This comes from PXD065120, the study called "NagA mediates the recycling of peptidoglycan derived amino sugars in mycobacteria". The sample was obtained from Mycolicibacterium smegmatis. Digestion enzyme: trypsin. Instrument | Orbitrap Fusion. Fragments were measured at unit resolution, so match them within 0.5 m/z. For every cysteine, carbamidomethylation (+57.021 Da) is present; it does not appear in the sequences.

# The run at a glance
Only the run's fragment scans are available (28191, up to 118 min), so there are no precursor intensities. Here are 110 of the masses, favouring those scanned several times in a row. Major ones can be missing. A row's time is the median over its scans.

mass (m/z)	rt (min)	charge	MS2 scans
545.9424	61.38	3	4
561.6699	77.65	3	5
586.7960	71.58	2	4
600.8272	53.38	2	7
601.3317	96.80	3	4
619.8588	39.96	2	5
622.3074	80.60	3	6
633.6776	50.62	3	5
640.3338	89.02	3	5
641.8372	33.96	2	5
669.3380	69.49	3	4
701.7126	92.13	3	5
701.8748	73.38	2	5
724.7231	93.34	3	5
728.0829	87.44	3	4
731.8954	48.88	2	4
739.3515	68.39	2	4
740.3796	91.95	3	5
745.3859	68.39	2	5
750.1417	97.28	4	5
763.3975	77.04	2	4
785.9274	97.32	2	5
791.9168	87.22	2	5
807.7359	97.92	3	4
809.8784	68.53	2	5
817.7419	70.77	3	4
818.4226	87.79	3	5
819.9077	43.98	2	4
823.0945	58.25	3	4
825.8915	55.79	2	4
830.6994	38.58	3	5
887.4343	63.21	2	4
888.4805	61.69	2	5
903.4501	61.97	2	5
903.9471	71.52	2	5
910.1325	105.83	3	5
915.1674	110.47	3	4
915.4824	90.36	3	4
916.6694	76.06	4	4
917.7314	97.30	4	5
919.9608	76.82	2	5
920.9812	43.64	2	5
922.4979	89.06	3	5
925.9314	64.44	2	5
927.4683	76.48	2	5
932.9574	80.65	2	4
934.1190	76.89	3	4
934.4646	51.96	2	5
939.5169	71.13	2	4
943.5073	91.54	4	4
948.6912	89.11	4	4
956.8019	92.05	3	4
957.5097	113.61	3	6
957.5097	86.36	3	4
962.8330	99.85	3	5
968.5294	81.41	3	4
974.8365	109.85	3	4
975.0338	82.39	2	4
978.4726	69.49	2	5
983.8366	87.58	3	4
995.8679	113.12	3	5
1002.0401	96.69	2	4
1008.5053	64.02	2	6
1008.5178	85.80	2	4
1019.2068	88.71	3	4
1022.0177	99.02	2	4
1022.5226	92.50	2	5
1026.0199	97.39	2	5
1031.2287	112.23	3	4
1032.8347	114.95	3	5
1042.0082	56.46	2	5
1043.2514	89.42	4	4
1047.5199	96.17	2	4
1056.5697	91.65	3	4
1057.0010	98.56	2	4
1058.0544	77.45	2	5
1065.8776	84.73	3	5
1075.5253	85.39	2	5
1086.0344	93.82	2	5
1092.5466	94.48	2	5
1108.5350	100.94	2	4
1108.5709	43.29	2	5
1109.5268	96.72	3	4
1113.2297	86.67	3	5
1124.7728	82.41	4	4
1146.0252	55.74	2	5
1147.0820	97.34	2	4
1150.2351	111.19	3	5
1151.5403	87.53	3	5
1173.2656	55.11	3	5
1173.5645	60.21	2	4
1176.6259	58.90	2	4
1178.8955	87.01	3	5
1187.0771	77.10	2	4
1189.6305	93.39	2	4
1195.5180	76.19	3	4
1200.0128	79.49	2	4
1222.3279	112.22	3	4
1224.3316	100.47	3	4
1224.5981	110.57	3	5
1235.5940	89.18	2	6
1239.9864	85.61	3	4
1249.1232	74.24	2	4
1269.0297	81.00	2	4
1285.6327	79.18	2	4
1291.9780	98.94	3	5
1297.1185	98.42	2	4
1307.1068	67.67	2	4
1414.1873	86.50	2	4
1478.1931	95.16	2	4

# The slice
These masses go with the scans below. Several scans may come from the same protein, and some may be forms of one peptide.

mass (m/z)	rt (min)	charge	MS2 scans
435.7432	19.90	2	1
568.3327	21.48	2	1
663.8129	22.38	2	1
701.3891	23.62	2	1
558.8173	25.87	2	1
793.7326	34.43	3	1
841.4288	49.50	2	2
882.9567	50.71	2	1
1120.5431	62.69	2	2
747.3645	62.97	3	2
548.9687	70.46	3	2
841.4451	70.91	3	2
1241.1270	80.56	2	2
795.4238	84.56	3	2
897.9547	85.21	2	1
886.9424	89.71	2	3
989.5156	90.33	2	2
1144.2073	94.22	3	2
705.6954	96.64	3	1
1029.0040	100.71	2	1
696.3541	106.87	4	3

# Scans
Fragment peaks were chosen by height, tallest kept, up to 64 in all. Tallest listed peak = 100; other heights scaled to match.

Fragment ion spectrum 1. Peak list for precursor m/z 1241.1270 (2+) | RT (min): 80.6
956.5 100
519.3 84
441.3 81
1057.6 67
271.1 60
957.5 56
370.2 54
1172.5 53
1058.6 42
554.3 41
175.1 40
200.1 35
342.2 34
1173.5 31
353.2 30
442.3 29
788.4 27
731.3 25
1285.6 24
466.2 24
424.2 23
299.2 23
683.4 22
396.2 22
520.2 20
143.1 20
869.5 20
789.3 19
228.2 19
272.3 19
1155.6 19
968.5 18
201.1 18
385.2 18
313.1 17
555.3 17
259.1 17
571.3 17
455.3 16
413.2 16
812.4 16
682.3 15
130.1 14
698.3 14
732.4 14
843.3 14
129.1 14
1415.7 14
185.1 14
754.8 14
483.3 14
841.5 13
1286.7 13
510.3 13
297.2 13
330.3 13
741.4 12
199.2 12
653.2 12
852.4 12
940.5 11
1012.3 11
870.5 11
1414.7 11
Labelled peaks: y1 175.1, y5 519.3, y7 731.3, y8 788.4, y10 956.5, y11 1057.6, y12 1172.5, y13 1285.6, y14 1414.7, b2 143.1, b3 271.1, b4 370.2, b5 441.3, b6 554.3, b7 683.4, b8 812.4, b9 869.5, b10 968.5, b4-NH3 353.2, b5-NH3 424.2, b9-NH3 852.4, a4 342.2, a5 413.2, a9 841.5, a10 940.5, b5 iso1 442.3, y5 iso1 520.2, b6 iso1 555.3, y7 iso1 732.4, b9 iso1 870.5, y10 iso1 957.5, y11 iso1 1058.6, y12 iso1 1173.5, y13 iso1 1286.7
Candidate: AAQVAIEEGVVELDTPAGPDGSTVR
Match confidence: firm

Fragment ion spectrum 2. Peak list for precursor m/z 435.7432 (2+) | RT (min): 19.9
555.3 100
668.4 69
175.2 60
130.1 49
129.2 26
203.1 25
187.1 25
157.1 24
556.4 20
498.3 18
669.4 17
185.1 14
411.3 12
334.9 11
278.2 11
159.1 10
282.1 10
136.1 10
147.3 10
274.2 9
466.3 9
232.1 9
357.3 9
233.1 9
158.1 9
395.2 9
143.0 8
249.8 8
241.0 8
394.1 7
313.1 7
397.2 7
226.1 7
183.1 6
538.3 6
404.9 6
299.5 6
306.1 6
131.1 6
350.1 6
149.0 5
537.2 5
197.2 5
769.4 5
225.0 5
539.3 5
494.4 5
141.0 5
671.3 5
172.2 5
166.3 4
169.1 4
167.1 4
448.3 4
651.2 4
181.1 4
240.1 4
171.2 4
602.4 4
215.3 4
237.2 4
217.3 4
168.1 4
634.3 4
Labelled peaks: y2 274.2, y3 411.3, y4 498.3, y4++ 249.8, y5 555.3, y5++ 278.2, y6 668.4, y6++ 334.9, y7 769.4, b2 203.1, y1-H2O 157.1, y5-H2O 537.2, y5-NH3 538.3, b2-H2O 185.1, y1 or a2 175.2, y5 iso1 556.4, y6 iso1 669.4
Candidate: TTIGSHVR
Match confidence: firm

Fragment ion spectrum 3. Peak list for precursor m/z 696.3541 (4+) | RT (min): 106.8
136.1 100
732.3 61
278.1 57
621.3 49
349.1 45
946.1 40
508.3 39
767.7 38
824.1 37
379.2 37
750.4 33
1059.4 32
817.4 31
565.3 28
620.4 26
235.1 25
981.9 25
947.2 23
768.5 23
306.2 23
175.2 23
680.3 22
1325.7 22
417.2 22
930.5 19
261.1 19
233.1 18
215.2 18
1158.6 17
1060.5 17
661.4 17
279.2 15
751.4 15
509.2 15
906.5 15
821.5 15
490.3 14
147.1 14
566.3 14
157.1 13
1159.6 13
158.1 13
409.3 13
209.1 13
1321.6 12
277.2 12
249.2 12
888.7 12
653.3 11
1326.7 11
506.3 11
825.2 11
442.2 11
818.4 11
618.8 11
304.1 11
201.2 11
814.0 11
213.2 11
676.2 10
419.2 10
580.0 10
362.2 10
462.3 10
Labelled peaks: y1 175.2, y3 379.2, y4 508.3, y5 621.3, y6 750.4, y17++ 906.5, b3 419.2, b4 506.3, b5 620.4, b12 1325.7, b13++ 732.3, b14++ 767.7, b15++ 824.1, b16++ 888.7, b17++ 946.1, b18++ 981.9, y1-H2O 157.1, y2-NH3 215.2, y3-NH3 362.2, y4-H2O 490.3, y7 or y15++ 821.5, immonium Y 136.1, y4 iso1 509.2, y6 iso1 751.4, b12 iso1 1326.7
Candidate: RVYSNFGFGLLAHAIEDAAEIEFGR
Match confidence: firm

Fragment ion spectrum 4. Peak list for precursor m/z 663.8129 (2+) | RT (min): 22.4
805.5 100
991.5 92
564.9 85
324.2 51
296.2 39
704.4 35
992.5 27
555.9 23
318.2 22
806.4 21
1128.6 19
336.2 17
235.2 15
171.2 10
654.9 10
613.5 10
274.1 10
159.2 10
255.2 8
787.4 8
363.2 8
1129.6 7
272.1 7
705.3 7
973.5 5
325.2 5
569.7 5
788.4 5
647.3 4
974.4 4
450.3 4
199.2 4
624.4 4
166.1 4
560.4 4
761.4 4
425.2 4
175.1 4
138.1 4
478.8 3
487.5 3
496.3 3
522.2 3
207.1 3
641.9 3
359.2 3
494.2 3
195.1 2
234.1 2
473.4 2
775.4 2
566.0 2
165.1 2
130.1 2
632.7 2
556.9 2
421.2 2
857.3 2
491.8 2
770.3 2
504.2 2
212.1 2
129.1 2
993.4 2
Labelled peaks: y1 175.1, y2 272.1, y3 359.2, y4 473.4, y5 560.4, y6 647.3, y6++ 324.2, y7 704.4, y8 805.5, y9 991.5, y9++ 496.3, y10 1128.6, y10++ 564.9, y11++ 613.5, b2 199.2, b3 336.2, b4 522.2, y2-NH3 255.2, y8-H2O 787.4, y9-H2O 973.5, y10-H2O++ 555.9, b3-H2O 318.2, a2 171.2, precursor-H2O++ 654.9, immonium W 159.2, y7 iso1 705.3, y8 iso1 806.4, y9 iso1 992.5, y10 iso1 1129.6
Candidate: TPHWTGSSNSPR
Match confidence: firm

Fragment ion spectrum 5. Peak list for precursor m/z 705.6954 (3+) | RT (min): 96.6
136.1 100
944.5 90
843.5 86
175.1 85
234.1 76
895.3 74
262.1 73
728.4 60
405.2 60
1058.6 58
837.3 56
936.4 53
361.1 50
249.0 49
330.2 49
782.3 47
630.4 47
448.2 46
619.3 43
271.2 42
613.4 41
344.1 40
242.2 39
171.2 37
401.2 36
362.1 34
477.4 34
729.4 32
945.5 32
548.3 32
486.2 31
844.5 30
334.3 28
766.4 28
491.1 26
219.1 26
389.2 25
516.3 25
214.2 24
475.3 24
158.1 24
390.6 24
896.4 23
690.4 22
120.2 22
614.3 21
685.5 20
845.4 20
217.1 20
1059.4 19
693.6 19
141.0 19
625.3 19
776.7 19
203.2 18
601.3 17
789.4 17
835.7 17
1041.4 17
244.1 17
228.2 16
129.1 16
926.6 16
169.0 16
Labelled peaks: y1 175.1, y3 401.2, y6 728.4, y7 843.5, y8 944.5, b2 203.2, b5 516.3, b7 782.3, b8 895.3, b8++ 448.2, y1-NH3 158.1, b9-NH3 1041.4, b12-H2O++ 685.5, a6 625.3, immonium Y 136.1, y6 iso1 729.4, y7 iso1 844.5, b8 iso1 896.4, y8 iso1 945.5
Candidate: SDNAQHELYLTDVVEILR
Match confidence: firm

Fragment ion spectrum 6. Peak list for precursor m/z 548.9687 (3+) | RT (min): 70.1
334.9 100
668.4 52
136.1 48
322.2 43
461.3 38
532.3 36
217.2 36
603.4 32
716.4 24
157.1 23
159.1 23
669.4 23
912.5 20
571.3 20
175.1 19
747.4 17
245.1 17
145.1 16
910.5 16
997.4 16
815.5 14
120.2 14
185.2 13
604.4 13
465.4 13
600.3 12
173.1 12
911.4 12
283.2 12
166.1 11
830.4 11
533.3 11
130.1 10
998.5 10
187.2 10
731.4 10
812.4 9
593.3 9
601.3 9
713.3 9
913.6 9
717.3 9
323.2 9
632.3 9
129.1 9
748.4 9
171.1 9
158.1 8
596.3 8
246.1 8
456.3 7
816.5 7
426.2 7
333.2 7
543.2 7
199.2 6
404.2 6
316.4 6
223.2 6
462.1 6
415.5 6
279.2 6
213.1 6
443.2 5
Labelled peaks: y1 175.1, y3 333.2, y4 404.2, y5 461.3, y6 532.3, y7 603.4, y8 716.4, y9 815.5, b2 173.1, b7 632.3, b8 731.4, b9 830.4, b10++ 465.4, b13++ 593.3, y1-H2O 157.1, y5-H2O 443.2, b8-H2O 713.3, b9-H2O 812.4, b10-H2O++ 456.3, a2 145.1, y5 iso1 462.1, y7 iso1 604.4, y8 iso1 717.3, y9 iso1 816.5
Candidate: TASTEAAVVVLAAGAGTR
Match confidence: firm

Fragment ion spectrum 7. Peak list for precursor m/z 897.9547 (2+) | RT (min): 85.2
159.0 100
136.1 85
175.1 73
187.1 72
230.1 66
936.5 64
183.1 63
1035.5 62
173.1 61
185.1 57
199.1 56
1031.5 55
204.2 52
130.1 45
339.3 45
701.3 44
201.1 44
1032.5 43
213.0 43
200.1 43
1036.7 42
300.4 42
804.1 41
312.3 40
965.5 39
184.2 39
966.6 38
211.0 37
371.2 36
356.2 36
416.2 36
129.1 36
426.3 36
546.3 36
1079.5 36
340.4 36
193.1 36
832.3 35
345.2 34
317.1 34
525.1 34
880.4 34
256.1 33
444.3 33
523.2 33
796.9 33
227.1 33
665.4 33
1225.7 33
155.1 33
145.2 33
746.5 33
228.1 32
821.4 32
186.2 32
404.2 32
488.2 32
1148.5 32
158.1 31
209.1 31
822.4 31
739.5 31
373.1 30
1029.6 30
Labelled peaks: y2 204.2, y3 317.1, y12 1225.7, b2 159.0, b3 230.1, y1-H2O 129.1, immonium Y 136.1
Candidate: SAANPEGAQAFASYLIGK
Match confidence: fair
Other contenders: TAATTAELVDFDDVVAR via the M+1 peak - speculative
Different peptides fit this precursor.

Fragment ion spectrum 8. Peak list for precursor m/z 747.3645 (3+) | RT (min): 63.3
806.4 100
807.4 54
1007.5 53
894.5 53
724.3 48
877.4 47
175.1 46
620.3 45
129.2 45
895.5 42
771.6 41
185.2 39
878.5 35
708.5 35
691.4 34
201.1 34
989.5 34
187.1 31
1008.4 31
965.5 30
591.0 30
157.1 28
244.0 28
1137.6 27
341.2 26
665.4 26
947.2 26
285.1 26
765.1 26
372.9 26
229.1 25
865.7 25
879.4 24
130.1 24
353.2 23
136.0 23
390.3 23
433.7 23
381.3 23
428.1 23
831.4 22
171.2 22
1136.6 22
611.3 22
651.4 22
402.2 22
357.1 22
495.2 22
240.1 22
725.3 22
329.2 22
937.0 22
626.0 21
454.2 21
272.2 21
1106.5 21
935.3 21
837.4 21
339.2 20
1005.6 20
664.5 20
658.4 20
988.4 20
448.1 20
Labelled peaks: y1 175.1, y3 390.3, y5 620.3, y6 691.4, y7 806.4, y8 877.4, b5 611.3, b6 724.3, b7 837.4, b8 894.5, b9 1007.5, b10 1106.5, y1-H2O 157.1, b9-H2O 989.5, a4 454.2, b6 iso1 725.3, y7 iso1 807.4, b9 iso1 1008.4
Candidate: TQDHEIIGIVEQADATESQR
Match confidence: firm

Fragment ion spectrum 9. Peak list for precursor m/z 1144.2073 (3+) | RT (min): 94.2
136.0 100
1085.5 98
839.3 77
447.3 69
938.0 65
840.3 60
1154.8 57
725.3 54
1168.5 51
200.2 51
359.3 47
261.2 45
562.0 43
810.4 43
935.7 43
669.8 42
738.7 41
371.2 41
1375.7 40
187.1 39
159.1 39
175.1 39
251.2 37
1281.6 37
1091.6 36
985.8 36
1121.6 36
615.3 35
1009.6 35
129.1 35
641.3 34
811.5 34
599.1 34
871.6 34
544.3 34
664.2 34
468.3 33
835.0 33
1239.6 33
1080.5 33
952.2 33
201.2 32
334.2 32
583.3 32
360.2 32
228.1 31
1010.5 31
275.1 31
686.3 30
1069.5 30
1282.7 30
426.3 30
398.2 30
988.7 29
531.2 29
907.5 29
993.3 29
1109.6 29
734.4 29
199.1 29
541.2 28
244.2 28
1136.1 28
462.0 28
Labelled peaks: y2 261.2, y5 562.0, y6 725.3, y7 839.3, y9 1085.5, b3 334.2, b7 810.4, b11 1168.5, b12 1281.6, b12++ 641.3, b13++ 669.8, b14++ 734.4, b21++ 1080.5, y1-H2O 129.1, y2-NH3 244.2, b5-NH3 531.2, b17-H2O++ 907.5, b19-NH3++ 993.3, y4 or b4 447.3, immonium Y 136.0
Candidate: VPHLTYVGDADIGEYSNIGASSVFVNYDGENK
Match confidence: firm

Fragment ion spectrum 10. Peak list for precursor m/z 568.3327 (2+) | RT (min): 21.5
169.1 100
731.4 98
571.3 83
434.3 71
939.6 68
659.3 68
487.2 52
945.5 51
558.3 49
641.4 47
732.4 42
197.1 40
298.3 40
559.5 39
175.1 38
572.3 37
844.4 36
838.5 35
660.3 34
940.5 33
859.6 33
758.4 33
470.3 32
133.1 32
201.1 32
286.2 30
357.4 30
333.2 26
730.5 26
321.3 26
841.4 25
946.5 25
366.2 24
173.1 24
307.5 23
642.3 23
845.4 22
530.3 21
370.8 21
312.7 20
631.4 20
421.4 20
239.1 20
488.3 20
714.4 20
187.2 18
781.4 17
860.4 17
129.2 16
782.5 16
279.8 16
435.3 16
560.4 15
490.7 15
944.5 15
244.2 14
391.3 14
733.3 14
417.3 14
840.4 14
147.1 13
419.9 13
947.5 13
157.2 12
Labelled peaks: y1 147.1, b2 201.1, b3 357.4, y1-H2O 129.2, b6-NH3 631.4, b7-NH3 730.5, a2 173.1
Candidate: ISRHPGVLEK
Match confidence: tentative
Other contenders: PVTGPGNRPLK - speculative
Different peptides fit this precursor.

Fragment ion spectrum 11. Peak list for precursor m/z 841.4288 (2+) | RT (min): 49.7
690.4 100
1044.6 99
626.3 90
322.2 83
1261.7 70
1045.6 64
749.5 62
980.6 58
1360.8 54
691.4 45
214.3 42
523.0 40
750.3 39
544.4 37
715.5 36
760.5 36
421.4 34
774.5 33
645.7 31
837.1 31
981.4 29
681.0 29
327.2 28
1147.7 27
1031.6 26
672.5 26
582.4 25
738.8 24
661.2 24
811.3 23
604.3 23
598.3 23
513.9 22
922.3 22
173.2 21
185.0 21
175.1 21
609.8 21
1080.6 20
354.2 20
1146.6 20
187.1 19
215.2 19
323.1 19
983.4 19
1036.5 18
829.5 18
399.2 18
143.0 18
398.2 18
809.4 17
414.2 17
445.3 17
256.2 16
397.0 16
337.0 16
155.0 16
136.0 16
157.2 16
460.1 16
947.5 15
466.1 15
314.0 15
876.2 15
Labelled peaks: y1 175.1, y7 760.5, y10 1031.6, y11 1146.6, y12 1261.7, y13 1360.8, y13++ 681.0, y14++ 749.5, b3 322.2, b4 421.4, b8 809.4, y1-H2O or a2 157.2
Candidate: ALHVDDSALVTGVNDR
Match confidence: firm

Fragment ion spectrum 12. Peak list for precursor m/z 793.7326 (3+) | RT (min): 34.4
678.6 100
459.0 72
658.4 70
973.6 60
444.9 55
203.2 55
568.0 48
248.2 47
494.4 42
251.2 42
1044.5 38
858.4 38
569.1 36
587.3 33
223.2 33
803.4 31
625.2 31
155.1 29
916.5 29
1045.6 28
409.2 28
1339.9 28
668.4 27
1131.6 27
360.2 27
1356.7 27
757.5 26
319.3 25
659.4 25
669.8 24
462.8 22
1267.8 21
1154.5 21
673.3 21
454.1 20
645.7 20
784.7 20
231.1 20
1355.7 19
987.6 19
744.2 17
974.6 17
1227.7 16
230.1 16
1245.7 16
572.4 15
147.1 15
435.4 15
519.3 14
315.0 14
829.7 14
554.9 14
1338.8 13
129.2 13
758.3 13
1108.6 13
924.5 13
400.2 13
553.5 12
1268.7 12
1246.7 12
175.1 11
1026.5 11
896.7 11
Labelled peaks: y1 175.1, y3 360.2, y4++ 230.1, y5 587.3, y6 658.4, y7 757.5, y8 858.4, y9 973.6, y10 1044.5, y11 1131.6, y12 1245.7, b2 251.2, b4 435.4, b5 572.4, b6 673.3, b8++ 409.2, b9 916.5, b9++ 459.0, b10 987.6, b10++ 494.4, b11++ 568.0, b12++ 625.2, b13++ 668.4, y10-H2O 1026.5, a2 223.2, y6 iso1 659.4, y7 iso1 758.3, y9 iso1 974.6, y10 iso1 1045.6, y12 iso1 1246.7
Candidate: HLLAHTSGVAM(ox)NSADTVAQVGQR
Match confidence: firm

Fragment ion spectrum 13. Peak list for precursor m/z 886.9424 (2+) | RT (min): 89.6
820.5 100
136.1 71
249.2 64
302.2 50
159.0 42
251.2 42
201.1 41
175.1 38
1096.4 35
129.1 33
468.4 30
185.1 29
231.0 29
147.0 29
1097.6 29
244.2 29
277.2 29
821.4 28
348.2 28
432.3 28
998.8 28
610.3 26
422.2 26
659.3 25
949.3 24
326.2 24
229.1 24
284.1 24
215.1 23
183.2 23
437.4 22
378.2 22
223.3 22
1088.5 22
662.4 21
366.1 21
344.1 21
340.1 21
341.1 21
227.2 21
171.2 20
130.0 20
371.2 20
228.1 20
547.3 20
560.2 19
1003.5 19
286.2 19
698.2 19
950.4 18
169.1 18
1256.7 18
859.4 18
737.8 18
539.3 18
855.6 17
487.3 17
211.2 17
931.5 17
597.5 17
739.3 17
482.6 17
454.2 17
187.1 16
Labelled peaks: y1 147.0, y4 422.2, y6 610.3, y8 820.5, y9 949.3, y10 1096.4, b2 277.2, b3 378.2, y1-H2O 129.1, y9-H2O 931.5, b5-H2O 560.2, b6-H2O 659.3, a2 249.2, y8 iso1 821.4, y9 iso1 950.4, y10 iso1 1097.6
Candidate: YLTEAVFEPLGMSTSK
Match confidence: firm

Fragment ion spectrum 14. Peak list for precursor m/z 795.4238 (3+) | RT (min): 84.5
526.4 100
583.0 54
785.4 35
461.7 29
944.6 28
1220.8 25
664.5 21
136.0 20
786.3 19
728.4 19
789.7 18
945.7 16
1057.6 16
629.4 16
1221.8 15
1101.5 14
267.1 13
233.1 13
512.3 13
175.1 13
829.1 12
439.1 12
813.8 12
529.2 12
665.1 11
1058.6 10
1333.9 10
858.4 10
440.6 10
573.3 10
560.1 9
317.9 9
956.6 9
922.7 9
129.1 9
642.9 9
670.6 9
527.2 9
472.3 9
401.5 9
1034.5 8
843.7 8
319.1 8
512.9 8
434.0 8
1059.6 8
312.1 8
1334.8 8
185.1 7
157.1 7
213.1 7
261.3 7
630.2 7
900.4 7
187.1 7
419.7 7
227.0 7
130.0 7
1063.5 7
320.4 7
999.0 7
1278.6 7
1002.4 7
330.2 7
Relative to scan 5, the neutral mass is about 269.19 Da heavier. Recurring here: that scan's y1, y6 and y8. Shifted by that mass, divided by the ion's charge: scan 5's b2 to 472.3 (b4 here), b5 to 785.4 (b7 here), b8++ to 583.0 (b10++ here).
Labelled peaks: y1 175.1, y5 629.4, y6 728.4, y8 944.6, y9 1057.6, y9++ 529.2, y10 1220.8, y15++ 900.4, b4 472.3, b7 785.4, b8++ 461.7, b9++ 526.4, b10++ 583.0, b11++ 664.5, b14++ 829.1, y1-H2O 157.1, y4-H2O 512.3, b9-NH3 1034.5, precursor-H2O+++ 789.7, immonium Y 136.0, y5 iso1 630.2, b7 iso1 786.3, y8 iso1 945.7, y9 iso1 1058.6, y10 iso1 1221.8
Candidate: LRSDNAQHELYLTDVVEILR
Match confidence: firm

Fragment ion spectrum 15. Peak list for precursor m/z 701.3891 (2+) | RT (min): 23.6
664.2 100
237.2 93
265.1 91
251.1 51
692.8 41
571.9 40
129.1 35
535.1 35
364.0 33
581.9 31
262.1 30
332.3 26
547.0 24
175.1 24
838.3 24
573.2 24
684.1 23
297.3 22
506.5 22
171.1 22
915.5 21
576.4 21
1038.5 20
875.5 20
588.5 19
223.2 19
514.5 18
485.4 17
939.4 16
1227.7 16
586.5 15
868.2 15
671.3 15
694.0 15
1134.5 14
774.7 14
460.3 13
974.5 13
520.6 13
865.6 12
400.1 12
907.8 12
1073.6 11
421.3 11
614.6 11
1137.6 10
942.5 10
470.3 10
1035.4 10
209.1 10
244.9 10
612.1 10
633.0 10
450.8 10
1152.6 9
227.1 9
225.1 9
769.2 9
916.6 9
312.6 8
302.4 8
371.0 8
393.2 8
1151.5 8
Labelled peaks: y1 175.1, y3 460.3, y6 769.2, y10 1151.5, y10++ 576.4, y11++ 633.0, b2 251.1, b4 421.3, b9 942.5, b11 1227.7, y10-NH3 1134.5, b3-H2O 332.3, a2 223.2, a4 393.2, precursor-H2O++ 692.8
Candidate: HLVAVLGHDRER
Match confidence: firm

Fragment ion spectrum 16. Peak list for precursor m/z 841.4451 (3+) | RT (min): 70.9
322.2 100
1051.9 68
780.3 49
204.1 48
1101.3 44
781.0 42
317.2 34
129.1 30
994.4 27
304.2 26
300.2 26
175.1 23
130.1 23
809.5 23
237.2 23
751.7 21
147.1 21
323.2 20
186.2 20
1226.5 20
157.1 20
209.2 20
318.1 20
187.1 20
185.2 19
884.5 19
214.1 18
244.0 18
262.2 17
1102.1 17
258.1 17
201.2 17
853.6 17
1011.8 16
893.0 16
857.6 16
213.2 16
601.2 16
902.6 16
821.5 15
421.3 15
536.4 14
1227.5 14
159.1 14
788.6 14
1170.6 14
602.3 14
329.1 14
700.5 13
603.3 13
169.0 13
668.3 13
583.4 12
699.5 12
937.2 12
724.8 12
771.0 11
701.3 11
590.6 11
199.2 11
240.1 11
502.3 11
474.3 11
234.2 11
Relative to scan 11, this peptide measures about 840.47 Da heavier. Shared peaks include that scan's b3, b4 and b8. Moved by the same mass, divided by the ion's charge: scan 11's y13++ to 1101.3 (y21++ here).
Labelled peaks: y1 147.1, y2 204.1, y3 317.2, y3++ 159.1, y14++ 751.7, y16++ 857.6, y17++ 893.0, y20++ 1051.9, y21++ 1101.3, y22+++ 780.3, b2 185.2, b3 322.2, b4 421.3, b5 536.4, b8 809.5, b12++ 590.6, y1-H2O 129.1, y3-NH3 300.2, b3-H2O 304.2, a2 157.1
Candidate: ALHVDDSALVTGVNDRVQLSDLGK
Match confidence: firm

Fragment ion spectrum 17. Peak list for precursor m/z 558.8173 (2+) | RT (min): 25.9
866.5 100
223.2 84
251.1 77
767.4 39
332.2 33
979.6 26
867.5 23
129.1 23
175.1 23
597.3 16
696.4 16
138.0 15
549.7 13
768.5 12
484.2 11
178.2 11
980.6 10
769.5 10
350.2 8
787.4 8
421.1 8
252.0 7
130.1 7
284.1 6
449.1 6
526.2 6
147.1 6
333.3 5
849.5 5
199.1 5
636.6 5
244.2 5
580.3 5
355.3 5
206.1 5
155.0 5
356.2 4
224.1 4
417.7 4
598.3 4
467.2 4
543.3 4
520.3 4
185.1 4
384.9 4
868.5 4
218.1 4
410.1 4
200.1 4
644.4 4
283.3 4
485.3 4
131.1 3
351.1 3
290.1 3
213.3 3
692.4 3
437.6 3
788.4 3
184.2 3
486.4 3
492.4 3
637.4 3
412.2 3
Compared with scan 15, the neutral mass is about 285.14 Da lighter. Recurring here: that scan's b2 and y1. Shifted by that mass: that scan's y6 to 484.2 (y4 here), y10 to 866.5 (y8 here).
Labelled peaks: y1 175.1, y2 290.1, y4 484.2, y5 597.3, y6 696.4, y7 767.4, y8 866.5, y9 979.6, b2 251.1, b3 350.2, b5 520.3, y3-NH3 410.1, y4-NH3 467.2, y5-NH3 580.3, y8-NH3 849.5, b3-H2O 332.2, a2 223.2, precursor-H2O++ 549.7, y4 iso1 485.3, y5 iso1 598.3, y7 iso1 768.5, y8 iso1 867.5, y9 iso1 980.6
Candidate: HLVAVLGHDR
Match confidence: firm

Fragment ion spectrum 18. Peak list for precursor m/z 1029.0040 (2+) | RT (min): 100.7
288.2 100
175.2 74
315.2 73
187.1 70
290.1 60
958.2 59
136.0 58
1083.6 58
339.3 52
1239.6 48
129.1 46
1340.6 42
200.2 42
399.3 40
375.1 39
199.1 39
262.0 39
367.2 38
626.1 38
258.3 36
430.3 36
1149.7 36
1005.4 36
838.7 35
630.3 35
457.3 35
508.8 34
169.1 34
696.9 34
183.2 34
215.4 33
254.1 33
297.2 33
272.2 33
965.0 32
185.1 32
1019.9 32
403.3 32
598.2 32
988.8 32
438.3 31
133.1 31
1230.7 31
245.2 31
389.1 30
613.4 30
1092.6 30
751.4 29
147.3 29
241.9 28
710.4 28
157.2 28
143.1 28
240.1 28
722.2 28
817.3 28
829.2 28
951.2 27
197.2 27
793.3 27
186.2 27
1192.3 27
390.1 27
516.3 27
Labelled peaks: y1 175.2, y2 288.2, y3 403.3, y9 1083.6, y11 1239.6, y12 1340.6, b2 215.4, b3 375.1, y1-H2O 157.2, b2-H2O 197.2, a2 187.1, precursor-H2O++ 1019.9, immonium Y 136.0
Candidate: TICEVNTGVYAFDIADLR
Match confidence: good

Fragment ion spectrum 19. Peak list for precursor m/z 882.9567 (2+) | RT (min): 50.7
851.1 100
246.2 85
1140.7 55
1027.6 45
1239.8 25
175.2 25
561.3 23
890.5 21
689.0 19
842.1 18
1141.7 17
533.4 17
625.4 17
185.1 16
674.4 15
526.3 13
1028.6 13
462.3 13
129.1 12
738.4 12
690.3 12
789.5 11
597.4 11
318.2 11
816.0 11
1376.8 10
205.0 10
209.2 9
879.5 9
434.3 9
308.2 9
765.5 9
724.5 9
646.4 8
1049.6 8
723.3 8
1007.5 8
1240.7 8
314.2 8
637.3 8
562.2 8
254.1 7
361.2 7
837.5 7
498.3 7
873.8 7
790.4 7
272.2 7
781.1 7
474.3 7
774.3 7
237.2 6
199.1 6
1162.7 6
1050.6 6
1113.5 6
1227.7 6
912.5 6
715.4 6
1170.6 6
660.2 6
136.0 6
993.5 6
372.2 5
Labelled peaks: y1 175.2, y2 246.2, y4 474.3, y6 690.3, y7 789.5, y8 890.5, y9 1027.6, y10 1140.7, y11 1239.8, y12 1376.8, y12++ 689.0, y13++ 724.5, y14++ 781.1, b2 205.0, b3 318.2, b5 526.3, b6 625.4, b7 738.4, b11 1162.7, b12++ 646.4, y13-H2O++ 715.4, b4-NH3 372.2, a5 498.3, a6 597.4, y7 iso1 790.4, y9 iso1 1028.6, y10 iso1 1141.7, y11 iso1 1240.7
Candidate: GM(ox)LAHVLHTVSEIDAR
Match confidence: firm

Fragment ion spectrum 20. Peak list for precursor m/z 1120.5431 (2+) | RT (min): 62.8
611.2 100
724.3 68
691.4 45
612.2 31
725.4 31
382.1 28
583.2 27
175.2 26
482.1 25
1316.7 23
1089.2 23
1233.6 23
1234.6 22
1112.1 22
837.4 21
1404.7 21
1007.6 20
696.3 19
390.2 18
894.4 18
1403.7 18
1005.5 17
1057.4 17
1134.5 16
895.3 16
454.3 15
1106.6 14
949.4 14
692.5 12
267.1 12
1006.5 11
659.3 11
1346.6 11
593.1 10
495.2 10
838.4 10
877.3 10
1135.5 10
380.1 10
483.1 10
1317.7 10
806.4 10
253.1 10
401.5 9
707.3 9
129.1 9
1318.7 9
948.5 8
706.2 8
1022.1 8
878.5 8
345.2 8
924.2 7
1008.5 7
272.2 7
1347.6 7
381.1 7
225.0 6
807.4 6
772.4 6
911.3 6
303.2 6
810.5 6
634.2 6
Same neutral mass as scan 8, in a different charge state and at about the same time. The peaks in common include scan 8's b7, b8, b9, b10, y1, y3, y6 and y7.
Labelled peaks: y1 175.2, y2 303.2, y3 390.2, y6 691.4, y7 806.4, y9 1005.5, y10 1134.5, y11 1233.6, y12 1346.6, y13 1403.7, y17++ 948.5, b3 345.2, b4 482.1, b5 611.2, b6 724.3, b7 837.4, b8 894.4, b9 1007.6, b10 1106.6, b6-NH3 707.3, a5 583.2, a6 696.3, y8 or b8-NH3 877.3, b4 iso1 483.1, b5 iso1 612.2, y6 iso1 692.5, b6 iso1 725.4, y7 iso1 807.4, b7 iso1 838.4, y9 iso1 1006.5, b9 iso1 1008.5, y10 iso1 1135.5, y11 iso1 1234.6, y12 iso1 1347.6
Candidate: TQDHEIIGIVEQADATESQR
Match confidence: firm

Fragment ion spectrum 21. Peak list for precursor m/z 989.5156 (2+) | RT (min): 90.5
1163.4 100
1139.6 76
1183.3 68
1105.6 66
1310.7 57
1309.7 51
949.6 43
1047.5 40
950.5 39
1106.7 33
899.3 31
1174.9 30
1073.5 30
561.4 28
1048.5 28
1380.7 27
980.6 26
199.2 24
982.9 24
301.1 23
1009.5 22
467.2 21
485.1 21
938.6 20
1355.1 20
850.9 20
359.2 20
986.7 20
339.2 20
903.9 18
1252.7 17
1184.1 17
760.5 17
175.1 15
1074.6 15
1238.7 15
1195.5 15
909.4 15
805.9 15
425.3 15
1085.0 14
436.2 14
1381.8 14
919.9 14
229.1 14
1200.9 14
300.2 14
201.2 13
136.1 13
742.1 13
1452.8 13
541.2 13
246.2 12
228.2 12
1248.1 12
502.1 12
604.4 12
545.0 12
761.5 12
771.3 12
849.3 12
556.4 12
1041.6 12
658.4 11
Labelled peaks: y1 175.1, y2 246.2, y3 359.2, y5 561.4, y9 949.6, y11 1105.6, y12 1252.7, y13 1309.7, y14 1380.7, y2-H2O 228.2, y2-NH3 229.1, a2 199.2, precursor-H2O++ 980.6, y11 iso1 1106.7, y14 iso1 1381.8
Candidate: LLGGADAAGFGVTSTVSDLAR
Match confidence: firm

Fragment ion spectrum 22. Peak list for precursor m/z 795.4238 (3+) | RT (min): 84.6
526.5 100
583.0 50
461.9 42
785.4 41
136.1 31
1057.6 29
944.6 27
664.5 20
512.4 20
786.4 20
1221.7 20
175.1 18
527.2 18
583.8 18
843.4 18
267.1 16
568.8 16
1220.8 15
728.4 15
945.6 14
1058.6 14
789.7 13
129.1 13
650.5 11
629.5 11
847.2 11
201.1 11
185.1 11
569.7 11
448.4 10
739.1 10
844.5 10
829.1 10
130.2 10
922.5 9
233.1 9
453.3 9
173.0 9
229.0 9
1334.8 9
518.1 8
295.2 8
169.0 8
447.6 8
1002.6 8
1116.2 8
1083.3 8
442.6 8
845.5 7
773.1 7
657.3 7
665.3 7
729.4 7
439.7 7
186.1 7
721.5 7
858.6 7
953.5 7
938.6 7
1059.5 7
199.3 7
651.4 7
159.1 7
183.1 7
Same precursor as scan 14 and at about the same time. The peaks in common include scan 14's b11++, b14++, y1, y5, y6, y8, y9 and y10.
Labelled peaks: y1 175.1, y3++ 201.1, y5 629.5, y6 728.4, y7 843.4, y8 944.6, y9 1057.6, y10 1220.8, b6 657.3, b7 785.4, b8 922.5, b8++ 461.9, b9++ 526.5, b10++ 583.0, b11++ 664.5, b14++ 829.1, y4-H2O 512.4, precursor-H2O+++ 789.7, immonium Y 136.1, y6 iso1 729.4, b7 iso1 786.4, y7 iso1 844.5, y8 iso1 945.6, y9 iso1 1058.6
Candidate: LRSDNAQHELYLTDVVEILR
Match confidence: firm

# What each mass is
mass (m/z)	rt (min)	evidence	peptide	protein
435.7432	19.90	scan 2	TTIGSHVR	glmU
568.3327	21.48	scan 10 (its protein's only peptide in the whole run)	ISRHPGVLEK (uncertain)	cyp138, if the peptide is right (rests on one peptide)
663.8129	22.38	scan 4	TPHWTGSSNSPR	Beta-lactamase (I7FPQ1)
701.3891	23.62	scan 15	HLVAVLGHDRER	glmU
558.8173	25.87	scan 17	HLVAVLGHDR	glmU
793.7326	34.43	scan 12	HLLAHTSGVAM(ox)NSADTVAQVGQR	Beta-lactamase (I7FPQ1)
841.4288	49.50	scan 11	ALHVDDSALVTGVNDR	glmU
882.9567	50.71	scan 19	GM(ox)LAHVLHTVSEIDAR	glmU
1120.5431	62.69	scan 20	TQDHEIIGIVEQADATESQR	glmU
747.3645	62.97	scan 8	TQDHEIIGIVEQADATESQR	glmU
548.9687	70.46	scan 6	TASTEAAVVVLAAGAGTR	glmU
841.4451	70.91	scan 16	ALHVDDSALVTGVNDRVQLSDLGK	glmU
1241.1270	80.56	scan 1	AAQVAIEEGVVELDTPAGPDGSTVR	Beta-lactamase (I7FPQ1)
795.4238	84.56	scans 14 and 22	LRSDNAQHELYLTDVVEILR	glmU
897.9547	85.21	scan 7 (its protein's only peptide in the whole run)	SAANPEGAQAFASYLIGK (uncertain)	Ferric iron-binding periplasmic protein of ABC transporter (A0QYF1), if the peptide is right (rests on one peptide)
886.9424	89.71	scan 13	YLTEAVFEPLGMSTSK	Beta-lactamase (I7FPQ1)
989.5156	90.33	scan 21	LLGGADAAGFGVTSTVSDLAR	Beta-lactamase (I7FPQ1)
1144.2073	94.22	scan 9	VPHLTYVGDADIGEYSNIGASSVFVNYDGENK	glmU
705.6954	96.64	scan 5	SDNAQHELYLTDVVEILR	glmU
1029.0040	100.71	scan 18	TICEVNTGVYAFDIADLR	glmU
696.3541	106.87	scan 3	RVYSNFGFGLLAHAIEDAAEIEFGR	Beta-lactamase (I7FPQ1)

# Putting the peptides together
- Scans 1, 3, 4, 12, 13 and 21: 6 peptides of Beta-lactamase (MSMEI_4237, I7FPQ1). These scans cover residues 52-161 and 214-225 of its 277 residues.
- Scans 2, 5, 6, 8, 9, 11, 14, 15, 16, 17, 18, 19, 20 and 22: 12 peptides of Bifunctional protein GlmU (glmU, A0R3C7). These scans cover residues 2-19, 35-62, 156-193, 199-218, 226-249, 372-403 and 406-413 of its 482 residues.